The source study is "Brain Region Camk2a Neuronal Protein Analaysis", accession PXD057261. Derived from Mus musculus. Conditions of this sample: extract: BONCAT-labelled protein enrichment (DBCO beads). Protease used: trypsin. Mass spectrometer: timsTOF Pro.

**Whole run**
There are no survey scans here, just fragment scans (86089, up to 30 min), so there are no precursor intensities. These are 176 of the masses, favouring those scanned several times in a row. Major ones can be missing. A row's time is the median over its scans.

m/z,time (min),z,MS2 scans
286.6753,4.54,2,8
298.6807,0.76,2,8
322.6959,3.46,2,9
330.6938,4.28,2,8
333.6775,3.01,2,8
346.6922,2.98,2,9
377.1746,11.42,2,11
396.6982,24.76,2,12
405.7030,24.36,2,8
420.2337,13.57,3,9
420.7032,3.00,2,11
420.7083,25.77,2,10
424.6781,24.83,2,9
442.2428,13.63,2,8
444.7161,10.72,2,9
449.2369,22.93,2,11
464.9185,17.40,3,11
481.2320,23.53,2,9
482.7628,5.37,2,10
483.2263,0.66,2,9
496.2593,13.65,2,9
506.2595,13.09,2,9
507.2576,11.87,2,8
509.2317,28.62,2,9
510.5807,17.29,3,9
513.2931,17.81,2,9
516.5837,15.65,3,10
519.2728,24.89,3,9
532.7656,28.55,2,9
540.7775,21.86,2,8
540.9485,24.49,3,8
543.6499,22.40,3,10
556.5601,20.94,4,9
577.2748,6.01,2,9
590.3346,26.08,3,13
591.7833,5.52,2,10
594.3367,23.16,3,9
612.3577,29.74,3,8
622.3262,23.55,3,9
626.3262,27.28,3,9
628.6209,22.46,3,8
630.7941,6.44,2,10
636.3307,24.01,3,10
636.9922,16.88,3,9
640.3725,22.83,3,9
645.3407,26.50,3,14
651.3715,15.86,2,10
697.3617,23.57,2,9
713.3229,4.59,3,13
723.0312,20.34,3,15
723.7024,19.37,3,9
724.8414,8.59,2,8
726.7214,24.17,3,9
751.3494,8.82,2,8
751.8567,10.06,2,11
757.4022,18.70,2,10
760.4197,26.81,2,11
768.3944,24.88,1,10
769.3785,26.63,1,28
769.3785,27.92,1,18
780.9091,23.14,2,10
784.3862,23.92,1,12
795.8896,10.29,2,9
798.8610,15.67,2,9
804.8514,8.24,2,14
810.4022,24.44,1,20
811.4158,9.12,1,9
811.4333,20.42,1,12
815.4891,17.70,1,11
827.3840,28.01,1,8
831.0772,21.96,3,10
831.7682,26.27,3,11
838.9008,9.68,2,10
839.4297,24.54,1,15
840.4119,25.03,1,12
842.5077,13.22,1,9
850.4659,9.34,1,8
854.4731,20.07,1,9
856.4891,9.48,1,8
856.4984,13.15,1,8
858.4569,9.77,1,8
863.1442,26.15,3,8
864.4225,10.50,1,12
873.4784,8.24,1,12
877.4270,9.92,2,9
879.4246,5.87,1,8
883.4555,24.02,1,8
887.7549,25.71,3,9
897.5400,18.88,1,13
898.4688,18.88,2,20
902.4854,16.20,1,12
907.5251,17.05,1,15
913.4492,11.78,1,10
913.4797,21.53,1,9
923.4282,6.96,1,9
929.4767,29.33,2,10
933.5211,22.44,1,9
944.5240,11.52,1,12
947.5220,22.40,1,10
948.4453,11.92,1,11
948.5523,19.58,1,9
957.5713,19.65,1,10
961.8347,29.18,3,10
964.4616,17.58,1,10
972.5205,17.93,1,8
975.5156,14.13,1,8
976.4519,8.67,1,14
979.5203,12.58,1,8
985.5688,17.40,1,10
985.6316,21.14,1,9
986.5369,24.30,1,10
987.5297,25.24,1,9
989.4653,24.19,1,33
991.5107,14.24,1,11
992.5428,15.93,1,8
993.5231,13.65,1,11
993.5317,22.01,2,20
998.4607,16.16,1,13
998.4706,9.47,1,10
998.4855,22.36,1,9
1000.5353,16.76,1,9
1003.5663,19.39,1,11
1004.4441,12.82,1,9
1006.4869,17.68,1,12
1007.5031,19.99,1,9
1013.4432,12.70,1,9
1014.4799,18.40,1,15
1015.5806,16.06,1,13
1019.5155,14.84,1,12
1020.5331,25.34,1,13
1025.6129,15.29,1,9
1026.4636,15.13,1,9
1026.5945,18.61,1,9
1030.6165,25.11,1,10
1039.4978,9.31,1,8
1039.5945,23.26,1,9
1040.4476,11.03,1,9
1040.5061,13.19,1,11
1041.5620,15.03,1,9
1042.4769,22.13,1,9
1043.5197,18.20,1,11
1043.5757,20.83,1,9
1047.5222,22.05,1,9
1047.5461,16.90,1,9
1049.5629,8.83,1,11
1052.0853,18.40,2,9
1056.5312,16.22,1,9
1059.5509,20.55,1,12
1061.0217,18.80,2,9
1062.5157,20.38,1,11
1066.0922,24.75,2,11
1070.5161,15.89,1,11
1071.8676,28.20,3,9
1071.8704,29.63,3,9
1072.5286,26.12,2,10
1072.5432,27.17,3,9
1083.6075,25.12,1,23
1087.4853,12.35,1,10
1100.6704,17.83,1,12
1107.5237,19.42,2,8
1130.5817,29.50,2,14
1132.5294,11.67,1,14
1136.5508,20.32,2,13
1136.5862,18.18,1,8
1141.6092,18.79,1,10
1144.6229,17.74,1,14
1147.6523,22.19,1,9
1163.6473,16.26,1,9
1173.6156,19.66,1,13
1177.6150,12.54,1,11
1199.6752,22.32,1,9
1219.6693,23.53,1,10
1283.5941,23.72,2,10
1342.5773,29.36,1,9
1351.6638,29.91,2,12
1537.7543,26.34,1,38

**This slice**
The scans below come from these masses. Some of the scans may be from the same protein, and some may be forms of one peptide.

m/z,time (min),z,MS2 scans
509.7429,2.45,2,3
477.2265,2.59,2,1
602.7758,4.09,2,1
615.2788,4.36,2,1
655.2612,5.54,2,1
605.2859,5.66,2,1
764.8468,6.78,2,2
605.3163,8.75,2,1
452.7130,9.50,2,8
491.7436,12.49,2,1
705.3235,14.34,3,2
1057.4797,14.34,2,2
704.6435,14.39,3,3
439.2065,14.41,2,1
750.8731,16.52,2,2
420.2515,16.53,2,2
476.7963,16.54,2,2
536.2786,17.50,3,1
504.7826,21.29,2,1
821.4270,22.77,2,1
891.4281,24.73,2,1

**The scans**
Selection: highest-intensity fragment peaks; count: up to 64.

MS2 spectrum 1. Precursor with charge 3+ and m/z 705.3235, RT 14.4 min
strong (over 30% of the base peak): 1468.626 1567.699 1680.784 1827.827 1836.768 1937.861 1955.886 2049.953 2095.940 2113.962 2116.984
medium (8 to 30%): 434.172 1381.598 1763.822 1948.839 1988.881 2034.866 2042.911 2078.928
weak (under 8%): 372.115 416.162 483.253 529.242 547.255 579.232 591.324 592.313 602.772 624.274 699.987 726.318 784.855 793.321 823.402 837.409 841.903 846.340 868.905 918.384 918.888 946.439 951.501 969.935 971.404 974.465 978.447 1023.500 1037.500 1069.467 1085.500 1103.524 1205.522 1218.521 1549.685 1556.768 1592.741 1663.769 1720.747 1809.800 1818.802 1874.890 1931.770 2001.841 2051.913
Assignments:
837.409 → y7
974.465 → y8 +H
1103.524 → y9 +E
1218.521 → y10 +D
1381.598 → y11 +Y
1468.626 → y12 +S
1567.699 → y13 +V
1680.784 → y14 +I
1827.827 → y15 +M(+15.99)
1955.886 → y16 +Q
978.447 → y16++
2042.911 → y17 +S
434.172 → b4
547.255 → b5 +I
1085.500 → y9-H2O
726.318 → y12-NH3++
1549.685 → y13-H2O
1663.769 → y14-NH3
1763.822 → y15-CH4SO
1809.800 → y15-H2O
1937.861 → y16-H2O
946.439 → y16-CH4SO++
969.935 → y16-NH3++
416.162 → b4-H2O
483.253 → b5-CH4SO
529.242 → b5-H2O
Sequence: ASQM(+15.99)IVSYDEHDVNNTFK
Posterior probability: 99%

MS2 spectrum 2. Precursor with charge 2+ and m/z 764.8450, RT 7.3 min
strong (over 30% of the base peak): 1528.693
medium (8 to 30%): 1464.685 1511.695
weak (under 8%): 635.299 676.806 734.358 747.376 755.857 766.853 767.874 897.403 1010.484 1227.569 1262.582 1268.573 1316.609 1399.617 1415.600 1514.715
Assignments:
734.358 → y6
897.403 → y7 +M(+31.99)
1010.484 → y8 +I
1268.573 → y10 +EE
1415.600 → y11 +M(+15.99)
1528.693 → precursor
Sequence: LM(+15.99)EEIM(+31.99)SEKENK
Posterior probability: 40%
Competing matches: another sequence or form (60%)

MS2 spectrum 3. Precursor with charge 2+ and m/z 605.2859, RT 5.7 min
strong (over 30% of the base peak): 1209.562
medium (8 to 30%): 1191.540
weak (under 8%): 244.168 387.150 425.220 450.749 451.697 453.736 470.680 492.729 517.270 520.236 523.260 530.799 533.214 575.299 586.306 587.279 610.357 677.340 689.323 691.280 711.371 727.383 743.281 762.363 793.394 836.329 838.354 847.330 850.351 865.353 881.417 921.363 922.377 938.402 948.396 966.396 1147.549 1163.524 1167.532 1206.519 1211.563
Assignments:
244.168 → y2 +PK
677.340 → y7
533.214 → b4
691.280 → b6 +SA
865.353 → b8 +SS
966.396 → b9 +T
847.330 → b8-H2O
948.396 → b9-H2O
938.402 → a9
1209.562 → precursor
Sequence: TRC(+57.02)DSASSTPK
Posterior probability: 90%

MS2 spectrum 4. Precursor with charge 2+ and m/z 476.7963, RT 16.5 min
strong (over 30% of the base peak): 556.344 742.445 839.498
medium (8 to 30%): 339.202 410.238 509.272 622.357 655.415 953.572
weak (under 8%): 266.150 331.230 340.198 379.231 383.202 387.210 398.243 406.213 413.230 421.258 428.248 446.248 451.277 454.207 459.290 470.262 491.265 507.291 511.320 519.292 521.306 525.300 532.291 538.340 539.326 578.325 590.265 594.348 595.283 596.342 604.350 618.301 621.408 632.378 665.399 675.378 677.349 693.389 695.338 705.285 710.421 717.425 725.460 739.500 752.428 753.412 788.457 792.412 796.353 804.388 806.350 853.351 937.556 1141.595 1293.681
Assignments:
331.230 → y3 +IAK
459.290 → y4 +Q
556.344 → y5 +P
655.415 → y6 +V
742.445 → y7 +S
839.498 → y8 +P
622.357 → b6
539.326 → y5-NH3
379.231 → b4-H2O
604.350 → b6-H2O
717.425 → b7-H2O
788.457 → b8-H2O
339.202 → internal PQI
410.238 → internal PQIA
509.272 → internal PSVPQ
Sequence: LPSVPQIAK
Posterior probability: 99%

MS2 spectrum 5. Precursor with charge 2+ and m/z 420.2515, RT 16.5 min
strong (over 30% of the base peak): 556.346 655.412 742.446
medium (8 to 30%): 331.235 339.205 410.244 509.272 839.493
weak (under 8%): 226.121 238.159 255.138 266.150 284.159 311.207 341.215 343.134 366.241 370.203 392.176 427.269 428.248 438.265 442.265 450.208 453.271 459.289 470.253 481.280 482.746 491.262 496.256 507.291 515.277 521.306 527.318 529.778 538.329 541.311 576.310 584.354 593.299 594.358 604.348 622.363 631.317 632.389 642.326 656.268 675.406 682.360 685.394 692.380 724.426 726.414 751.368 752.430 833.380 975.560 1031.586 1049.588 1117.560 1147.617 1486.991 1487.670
Against scan 4, this peptide measures about 113.09 Da lighter. Shared peaks include that scan's y3, y4, y5, y6 and y7. Shifted by that mass: that scan's b6 to 509.272 (b5 here).
Assignments:
331.235 → y3 +IAK
459.289 → y4 +Q
556.346 → y5 +P
655.412 → y6 +V
742.446 → y7 +S
284.159 → b3 +PSV
509.272 → b5 +PQ
622.363 → b6 +I
442.265 → y4-NH3
724.426 → y7-H2O
266.150 → b3-H2O
491.262 → b5-H2O
604.348 → b6-H2O
481.280 → a5
594.358 → a6
839.493 → precursor
226.121 → internal PQ
339.205 → internal PQI
Sequence: PSVPQIAK
Posterior probability: 99%

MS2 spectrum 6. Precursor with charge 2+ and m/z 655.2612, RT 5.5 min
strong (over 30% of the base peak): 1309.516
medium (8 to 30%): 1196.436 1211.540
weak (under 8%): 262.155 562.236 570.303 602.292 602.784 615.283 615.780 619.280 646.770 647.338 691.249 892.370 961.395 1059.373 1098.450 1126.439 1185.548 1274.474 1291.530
Assignments:
262.155 → y2 +SR
619.280 → y6
892.370 → y9 +GSE
1059.373 → y10 +S(+79.97)
1196.436 → y11 +H
691.249 → b6
961.395 → y10-H3PO4
1098.450 → y11-H3PO4
1309.516 → precursor
Sequence: LHS(+79.97)GSEGQGDSR
Posterior probability: 85%
Competing matches: another sequence or form (15%)

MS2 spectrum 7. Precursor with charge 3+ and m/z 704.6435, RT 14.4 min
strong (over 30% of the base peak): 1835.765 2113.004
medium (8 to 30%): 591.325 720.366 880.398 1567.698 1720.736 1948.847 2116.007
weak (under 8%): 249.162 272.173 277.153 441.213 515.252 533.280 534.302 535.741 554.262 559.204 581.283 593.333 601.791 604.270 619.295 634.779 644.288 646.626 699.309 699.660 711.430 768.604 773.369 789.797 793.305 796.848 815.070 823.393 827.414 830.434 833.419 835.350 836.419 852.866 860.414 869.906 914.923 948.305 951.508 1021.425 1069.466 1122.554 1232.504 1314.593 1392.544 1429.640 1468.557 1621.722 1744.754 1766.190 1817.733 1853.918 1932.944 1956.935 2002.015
Assignments:
272.173 → y2 +PR
534.302 → y4 +YV
591.325 → y5 +G
720.366 → y6 +E
880.398 → y7 +C(+57.02)
1720.736 → y13
1835.765 → y14 +D
1948.847 → y15 +I
277.153 → b2 +YI
1069.466 → b8
1392.544 → b10 +YC(+57.02)
249.162 → a2
Sequence: YIDEYRNDYC(+57.02)EGYVPR
Posterior probability: 99%

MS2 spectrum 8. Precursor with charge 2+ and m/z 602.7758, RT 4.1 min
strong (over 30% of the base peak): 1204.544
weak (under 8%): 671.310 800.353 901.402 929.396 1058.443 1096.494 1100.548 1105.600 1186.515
Assignments:
671.310 → b7
800.353 → b8 +E
929.396 → b9 +E
1058.443 → b10 +E
901.402 → a9
1204.544 → precursor
Sequence: RPSSGGEEEEK
Posterior probability: 90%

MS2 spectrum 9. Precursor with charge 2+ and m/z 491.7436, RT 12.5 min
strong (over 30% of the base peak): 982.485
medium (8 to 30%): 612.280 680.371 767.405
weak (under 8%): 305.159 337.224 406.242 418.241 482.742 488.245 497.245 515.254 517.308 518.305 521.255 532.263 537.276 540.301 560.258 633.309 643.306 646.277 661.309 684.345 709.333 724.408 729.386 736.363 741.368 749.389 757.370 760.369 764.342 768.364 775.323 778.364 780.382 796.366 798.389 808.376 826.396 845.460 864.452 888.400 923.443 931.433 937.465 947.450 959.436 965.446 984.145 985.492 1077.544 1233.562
Assignments:
537.276 → y4
684.345 → y5 +F
741.368 → y6 +G
798.389 → y7 +G
560.258 → b5
661.309 → b6 +T
808.376 → b7 +F
305.159 → y2-NH3
780.382 → y7-H2O
532.263 → a5
633.309 → a6
482.742 → precursor-H2O++
982.485 → precursor
Sequence: (+27.99)-RGGFNTFR
Posterior probability: 35%
Competing matches: another sequence or form (65%)

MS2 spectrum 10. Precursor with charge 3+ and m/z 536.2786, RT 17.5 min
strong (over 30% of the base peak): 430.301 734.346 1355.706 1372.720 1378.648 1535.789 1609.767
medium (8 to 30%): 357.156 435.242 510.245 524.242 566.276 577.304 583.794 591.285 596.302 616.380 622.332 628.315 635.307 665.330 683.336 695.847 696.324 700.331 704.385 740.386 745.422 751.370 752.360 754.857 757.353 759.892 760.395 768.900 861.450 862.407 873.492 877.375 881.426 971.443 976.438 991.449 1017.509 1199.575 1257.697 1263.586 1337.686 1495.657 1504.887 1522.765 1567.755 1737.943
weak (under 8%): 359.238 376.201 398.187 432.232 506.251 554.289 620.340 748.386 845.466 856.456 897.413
Assignments:
430.301 → y4
616.380 → y5 +W
745.422 → y6 +E
873.492 → y7 +Q
1257.697 → y10 +RVE
1372.720 → y11 +D
1535.789 → y12 +Y
734.346 → b6
862.407 → b7 +Q
991.449 → b8 +E
856.456 → y7-NH3
620.340 → y10-H2O++
1355.706 → y11-NH3
759.892 → y12-NH3++
Sequence: AYDRVEQEWVAIK
Posterior probability: 99%

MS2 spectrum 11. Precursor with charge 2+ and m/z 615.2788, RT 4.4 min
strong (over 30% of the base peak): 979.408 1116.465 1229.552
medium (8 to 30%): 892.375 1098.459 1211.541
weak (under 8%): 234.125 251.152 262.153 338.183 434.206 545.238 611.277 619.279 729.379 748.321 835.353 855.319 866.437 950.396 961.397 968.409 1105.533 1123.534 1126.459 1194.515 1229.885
Compared with scan 6, this peptide measures about 79.96 Da lighter. The peaks in common include that scan's y2, y6 and y9. Shifted by that mass: scan 6's b6 to 611.277, y10 to 979.408, y11 to 1116.465.
Assignments:
262.153 → y2 +SR
619.279 → y6
748.321 → y7 +E
835.353 → y8 +S
892.375 → y9 +G
979.408 → y10 +S
1116.465 → y11 +H
251.152 → b2 +LH
338.183 → b3 +S
611.277 → b6 +GSE
968.409 → b10
545.238 → y5-NH3
961.397 → y10-H2O
1098.459 → y11-H2O
950.396 → b10-H2O
1229.552 → precursor
Sequence: LHSGSEGQGDSR
Posterior probability: 99%

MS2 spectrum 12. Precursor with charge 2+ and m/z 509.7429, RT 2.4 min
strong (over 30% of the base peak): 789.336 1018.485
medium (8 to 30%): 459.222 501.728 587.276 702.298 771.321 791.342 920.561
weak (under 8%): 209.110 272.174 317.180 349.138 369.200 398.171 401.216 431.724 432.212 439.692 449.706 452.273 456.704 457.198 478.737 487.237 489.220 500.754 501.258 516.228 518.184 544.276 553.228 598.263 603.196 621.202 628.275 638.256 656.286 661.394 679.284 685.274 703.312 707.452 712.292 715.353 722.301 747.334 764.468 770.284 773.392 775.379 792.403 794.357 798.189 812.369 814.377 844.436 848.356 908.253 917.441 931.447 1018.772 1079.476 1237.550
Assignments:
272.174 → y2 +PR
401.216 → y3 +E
587.276 → y5 +GE
702.298 → y6 +N(+0.98)
789.336 → y7 +S
917.441 → y8 +K
459.222 → y8++
317.180 → b3 +TKS
432.212 → b4 +N(+0.98)
685.274 → y6-NH3
771.321 → y7-H2O
1018.485 → precursor
Sequence: TKSN(+0.98)GEEPR
Posterior probability: 99%

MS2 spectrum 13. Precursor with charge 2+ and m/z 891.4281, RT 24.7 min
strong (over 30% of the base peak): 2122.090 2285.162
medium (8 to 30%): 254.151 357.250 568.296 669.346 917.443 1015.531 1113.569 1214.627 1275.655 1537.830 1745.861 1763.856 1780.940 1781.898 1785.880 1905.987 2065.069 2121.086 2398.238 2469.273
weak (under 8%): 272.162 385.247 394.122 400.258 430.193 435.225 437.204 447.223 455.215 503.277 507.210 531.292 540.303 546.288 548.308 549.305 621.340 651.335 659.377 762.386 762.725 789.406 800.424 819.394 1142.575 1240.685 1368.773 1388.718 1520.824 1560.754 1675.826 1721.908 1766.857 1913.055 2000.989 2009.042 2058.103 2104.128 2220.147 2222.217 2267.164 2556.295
Assignments:
1015.531 → y9
1275.655 → y11 +PY
1388.718 → y12 +I
394.122 → b3 +DDY
507.210 → b4 +I
Sequence: DDYIPYPSIDEVVEK
Posterior probability: 60%
Competing matches: another sequence or form (40%)
Apparently also in the isolation window: EDPLLTPVPASENPFR, charge 2, m/z 891.46; its peaks: b4 455.215, b5 568.296, b6 669.346, y8 917.443, y10 1113.569, y14 1537.830

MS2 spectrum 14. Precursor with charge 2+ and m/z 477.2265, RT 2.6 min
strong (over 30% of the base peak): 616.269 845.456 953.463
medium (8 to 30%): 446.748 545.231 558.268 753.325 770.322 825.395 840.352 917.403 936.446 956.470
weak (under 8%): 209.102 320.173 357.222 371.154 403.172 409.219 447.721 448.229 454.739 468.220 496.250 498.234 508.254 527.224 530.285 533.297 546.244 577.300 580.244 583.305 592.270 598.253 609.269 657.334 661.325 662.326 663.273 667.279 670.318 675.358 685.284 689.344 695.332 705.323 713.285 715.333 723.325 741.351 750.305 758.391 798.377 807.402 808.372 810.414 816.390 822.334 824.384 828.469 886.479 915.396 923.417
Assignments:
545.231 → y6
616.269 → y7 +A
753.325 → y8 +H
840.352 → y9 +S
409.219 → b4
496.250 → b5 +S
670.318 → b7 +SS
741.351 → b8 +A
798.377 → b9 +G
527.224 → y6-H2O
598.253 → y7-H2O
320.173 → b3-H2O
468.220 → precursor-H2O++
Sequence: LSHASSSAGH
Posterior probability: 99%

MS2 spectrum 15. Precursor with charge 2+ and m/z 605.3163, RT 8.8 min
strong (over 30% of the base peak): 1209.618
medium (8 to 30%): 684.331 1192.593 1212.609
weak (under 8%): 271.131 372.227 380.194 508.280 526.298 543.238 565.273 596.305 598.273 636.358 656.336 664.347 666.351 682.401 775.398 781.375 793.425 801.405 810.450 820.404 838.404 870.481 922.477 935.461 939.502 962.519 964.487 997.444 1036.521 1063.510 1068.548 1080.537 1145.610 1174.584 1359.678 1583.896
Assignments:
372.227 → y3 +PQK
526.298 → y5 +PG
682.401 → y6 +R
810.450 → y7 +Q
939.502 → y8 +E
1068.548 → y9 +E
271.131 → b2 +(+27.99)-LE
684.331 → b5 +EQR
781.375 → b6 +P
838.404 → b7 +G
935.461 → b8 +P
1063.510 → b9 +Q
793.425 → y7-NH3
922.477 → y8-NH3
820.404 → b7-H2O
656.336 → a5
596.305 → precursor-H2O++
1209.618 → precursor
380.194 → internal PGPQ
Sequence: (+27.99)-LEEQRPGPQK
Posterior probability: 90%

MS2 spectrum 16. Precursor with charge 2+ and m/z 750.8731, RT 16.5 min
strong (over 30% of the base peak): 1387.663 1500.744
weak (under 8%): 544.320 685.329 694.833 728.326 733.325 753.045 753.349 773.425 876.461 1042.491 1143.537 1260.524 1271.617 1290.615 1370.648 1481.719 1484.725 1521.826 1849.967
Assignments:
544.320 → y4
773.425 → y6 +TQ
1042.491 → y9 +D(-18.01)GD
1143.537 → y10 +T
1290.615 → y11 +F
1387.663 → y12 +P
728.326 → b7
1370.648 → y12-NH3
685.329 → y12-H2O++
1500.744 → precursor
Sequence: LPFTD(-18.01)GDTQQLQR
Posterior probability: 40%
Competing matches: LPFTDGD(-18.01)TQQLQR (40%); another sequence or form (20%)
Positional isomers that this scan does not fully resolve.

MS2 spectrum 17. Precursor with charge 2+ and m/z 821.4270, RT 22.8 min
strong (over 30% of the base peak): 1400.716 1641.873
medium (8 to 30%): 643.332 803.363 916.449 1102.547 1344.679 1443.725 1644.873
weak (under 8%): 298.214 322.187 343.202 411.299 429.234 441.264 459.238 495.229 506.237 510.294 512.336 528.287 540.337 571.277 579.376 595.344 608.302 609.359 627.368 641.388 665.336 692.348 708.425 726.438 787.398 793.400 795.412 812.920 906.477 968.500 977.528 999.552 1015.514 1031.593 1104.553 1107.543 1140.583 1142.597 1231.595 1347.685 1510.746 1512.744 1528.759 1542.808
Assignments:
528.287 → y4
793.400 → y6 +QH
906.477 → y7 +L
1140.583 → y9 +YA
1400.716 → y11 +PY
1528.759 → y12 +Q
665.336 → b5
977.528 → b8 +ALQ
643.332 → y10-H2O++
692.348 → y11-NH3++
1510.746 → y12-H2O
812.920 → precursor-NH3++
495.229 → internal PYYA
Sequence: IQPYYALQHSFFK
Posterior probability: 99%

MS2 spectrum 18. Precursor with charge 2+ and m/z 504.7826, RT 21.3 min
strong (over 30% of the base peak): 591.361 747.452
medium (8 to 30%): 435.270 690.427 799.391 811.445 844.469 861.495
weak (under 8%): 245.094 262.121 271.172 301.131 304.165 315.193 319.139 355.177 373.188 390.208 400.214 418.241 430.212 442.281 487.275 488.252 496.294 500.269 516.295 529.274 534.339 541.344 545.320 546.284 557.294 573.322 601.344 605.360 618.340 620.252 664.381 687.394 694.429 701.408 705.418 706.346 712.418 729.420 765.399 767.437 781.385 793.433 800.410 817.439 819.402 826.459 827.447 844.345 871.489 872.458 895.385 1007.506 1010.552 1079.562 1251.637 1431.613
Assignments:
435.270 → y3 +FIR
534.339 → y4 +V
591.361 → y5 +G
690.427 → y6 +V
747.452 → y7 +G
861.495 → y8 +N
262.121 → b2 +FN
319.139 → b3 +G
271.172 → y2-NH3
418.241 → y3-NH3
844.469 → y8-NH3
245.094 → b2-NH3
301.131 → b3-H2O
304.165 → internal GVF
Sequence: FNGVGVFIR
Posterior probability: 99%

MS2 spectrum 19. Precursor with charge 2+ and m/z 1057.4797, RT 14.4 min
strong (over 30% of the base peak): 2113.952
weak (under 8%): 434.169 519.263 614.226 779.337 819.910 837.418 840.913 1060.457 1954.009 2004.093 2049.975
Assignments:
837.418 → y7
840.913 → y14++
434.169 → b4
2113.952 → precursor
Sequence: ASQM(+15.99)IVSYDEHDVNNTFK
Posterior probability: 60%
Competing matches: another sequence or form (40%)

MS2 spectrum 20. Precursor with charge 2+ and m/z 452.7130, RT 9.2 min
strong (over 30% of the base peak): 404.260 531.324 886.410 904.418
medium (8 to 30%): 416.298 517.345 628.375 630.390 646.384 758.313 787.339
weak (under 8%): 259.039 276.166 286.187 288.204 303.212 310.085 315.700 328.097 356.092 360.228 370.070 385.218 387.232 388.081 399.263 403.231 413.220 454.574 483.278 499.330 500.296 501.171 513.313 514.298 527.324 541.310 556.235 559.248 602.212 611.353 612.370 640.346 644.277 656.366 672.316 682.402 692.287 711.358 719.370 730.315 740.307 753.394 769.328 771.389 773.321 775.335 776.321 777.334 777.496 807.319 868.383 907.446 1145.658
Assignments:
303.212 → y2 +RK
404.260 → y3 +T
517.345 → y4 +L
646.384 → y5 +E
259.039 → b2 +C(+39.99)D
388.081 → b3 +E
501.171 → b4 +L
602.212 → b5 +T
758.313 → b6 +R
286.187 → y2-NH3
387.232 → y3-NH3
499.330 → y4-H2O
628.375 → y5-H2O
370.070 → b3-H2O
740.307 → b6-H2O
730.315 → a6
904.418 → precursor
Sequence: C(+39.99)DELTRK
Posterior probability: 75%
Competing matches: another sequence or form (25%)

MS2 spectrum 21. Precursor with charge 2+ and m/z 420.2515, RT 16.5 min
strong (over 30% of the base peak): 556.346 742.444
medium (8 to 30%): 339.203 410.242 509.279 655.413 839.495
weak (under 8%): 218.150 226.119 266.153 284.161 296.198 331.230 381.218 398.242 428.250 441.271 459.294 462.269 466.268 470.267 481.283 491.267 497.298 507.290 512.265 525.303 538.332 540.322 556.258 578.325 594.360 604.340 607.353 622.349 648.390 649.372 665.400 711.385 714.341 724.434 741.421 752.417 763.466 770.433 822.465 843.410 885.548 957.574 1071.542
The same precursor as scan 5 and at about the same time. Shared peaks include scan 5's b3, b5, b6, y3, y4, y5, y6 and y7.
Assignments:
218.150 → y2 +AK
331.230 → y3 +I
459.294 → y4 +Q
556.346 → y5 +P
655.413 → y6 +V
742.444 → y7 +S
284.161 → b3 +PSV
381.218 → b4 +P
509.279 → b5 +Q
622.349 → b6 +I
724.434 → y7-H2O
266.153 → b3-H2O
491.267 → b5-H2O
604.340 → b6-H2O
594.360 → a6
839.495 → precursor
226.119 → internal PQ
339.203 → internal PQI
410.242 → internal PQIA
Sequence: PSVPQIAK
Posterior probability: 99%

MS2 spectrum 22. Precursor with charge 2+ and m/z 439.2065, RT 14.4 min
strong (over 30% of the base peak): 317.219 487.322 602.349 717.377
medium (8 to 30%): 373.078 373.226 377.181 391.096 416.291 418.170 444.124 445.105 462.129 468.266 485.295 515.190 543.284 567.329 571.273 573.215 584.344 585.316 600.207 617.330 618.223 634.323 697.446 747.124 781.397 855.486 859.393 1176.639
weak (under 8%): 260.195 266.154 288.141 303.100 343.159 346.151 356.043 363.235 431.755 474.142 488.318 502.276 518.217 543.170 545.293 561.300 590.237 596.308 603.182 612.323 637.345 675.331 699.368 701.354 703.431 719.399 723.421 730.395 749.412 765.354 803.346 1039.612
Assignments:
260.195 → y2 +LK
317.219 → y3 +G
416.291 → y4 +V
487.322 → y5 +A
602.349 → y6 +D
717.377 → y7 +D
391.096 → b3 +C(+57.02)DD
462.129 → b4 +A
618.223 → b6 +VG
584.344 → y6-H2O
585.316 → y6-NH3
699.368 → y7-H2O
373.078 → b3-H2O
444.124 → b4-H2O
600.207 → b6-H2O
343.159 → internal DAVG
Sequence: C(+57.02)DDAVGLK
Posterior probability: 99%

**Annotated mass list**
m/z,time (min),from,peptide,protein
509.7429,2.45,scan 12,TKSN(+0.98)GEEPR,Slc1a3
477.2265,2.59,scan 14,LSHASSSAGH,Rap1gap2
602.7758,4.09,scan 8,RPSSGGEEEEK,Ccar2
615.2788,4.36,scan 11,LHSGSEGQGDSR,Rap1gap2
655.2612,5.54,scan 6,LHS(+79.97)GSEGQGDSR,Rap1gap2
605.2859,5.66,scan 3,TRC(+57.02)DSASSTPK,Rap1gap2
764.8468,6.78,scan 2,LM(+15.99)EEIM(+31.99)SEKENK (only a guess),"Ddx5, if the peptide is right"
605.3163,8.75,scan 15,(+27.99)-LEEQRPGPQK,Rap1gap2
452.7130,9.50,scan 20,C(+39.99)DELTRK (uncertain),"Ddx5, if the peptide is right"
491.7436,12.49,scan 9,(+27.99)-RGGFNTFR (only a guess),"Ddx5, if the peptide is right"
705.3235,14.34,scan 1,ASQM(+15.99)IVSYDEHDVNNTFK,Rap1gap2
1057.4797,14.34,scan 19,ASQM(+15.99)IVSYDEHDVNNTFK (uncertain),"Rap1gap2, if the peptide is right"
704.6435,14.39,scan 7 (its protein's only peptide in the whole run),YIDEYRNDYC(+57.02)EGYVPR,Clk4 (rests on one peptide)
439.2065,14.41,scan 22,C(+57.02)DDAVGLK,Rap1gap2
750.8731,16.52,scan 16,LPFTD(-18.01)GDTQQLQR (site uncertain),Rap1gap2
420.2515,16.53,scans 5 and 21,PSVPQIAK,Rap1gap2
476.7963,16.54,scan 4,LPSVPQIAK,Rap1gap2
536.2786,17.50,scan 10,AYDRVEQEWVAIK,Dyrk1a
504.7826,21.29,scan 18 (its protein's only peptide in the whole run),FNGVGVFIR,Morn4 (rests on one peptide)
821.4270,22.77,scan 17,IQPYYALQHSFFK,Dyrk1a
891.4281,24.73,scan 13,DDYIPYPSIDEVVEK (uncertain),"Rap1gap2, if the peptide is right"

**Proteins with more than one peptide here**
- Scans 1, 3, 4, 5, 6, 11, 14, 15, 16, 21 and 22: 9 peptides of Rap1 GTPase-activating protein 2 (Rap1gap2, Q5SVL6). These scans cover residues 52-61, 198-206, 209-216, 225-242, 320-332, 551-573 and 703-712 of its 712 residues. Scans 13 and 19 may belong here too.
- Scans 10 and 17: 2 peptides of Dual specificity tyrosine-phosphorylation-regulated kinase 1A (Dyrk1a, Q61214). These scans cover residues 176-188 and 468-480 of its 763 residues.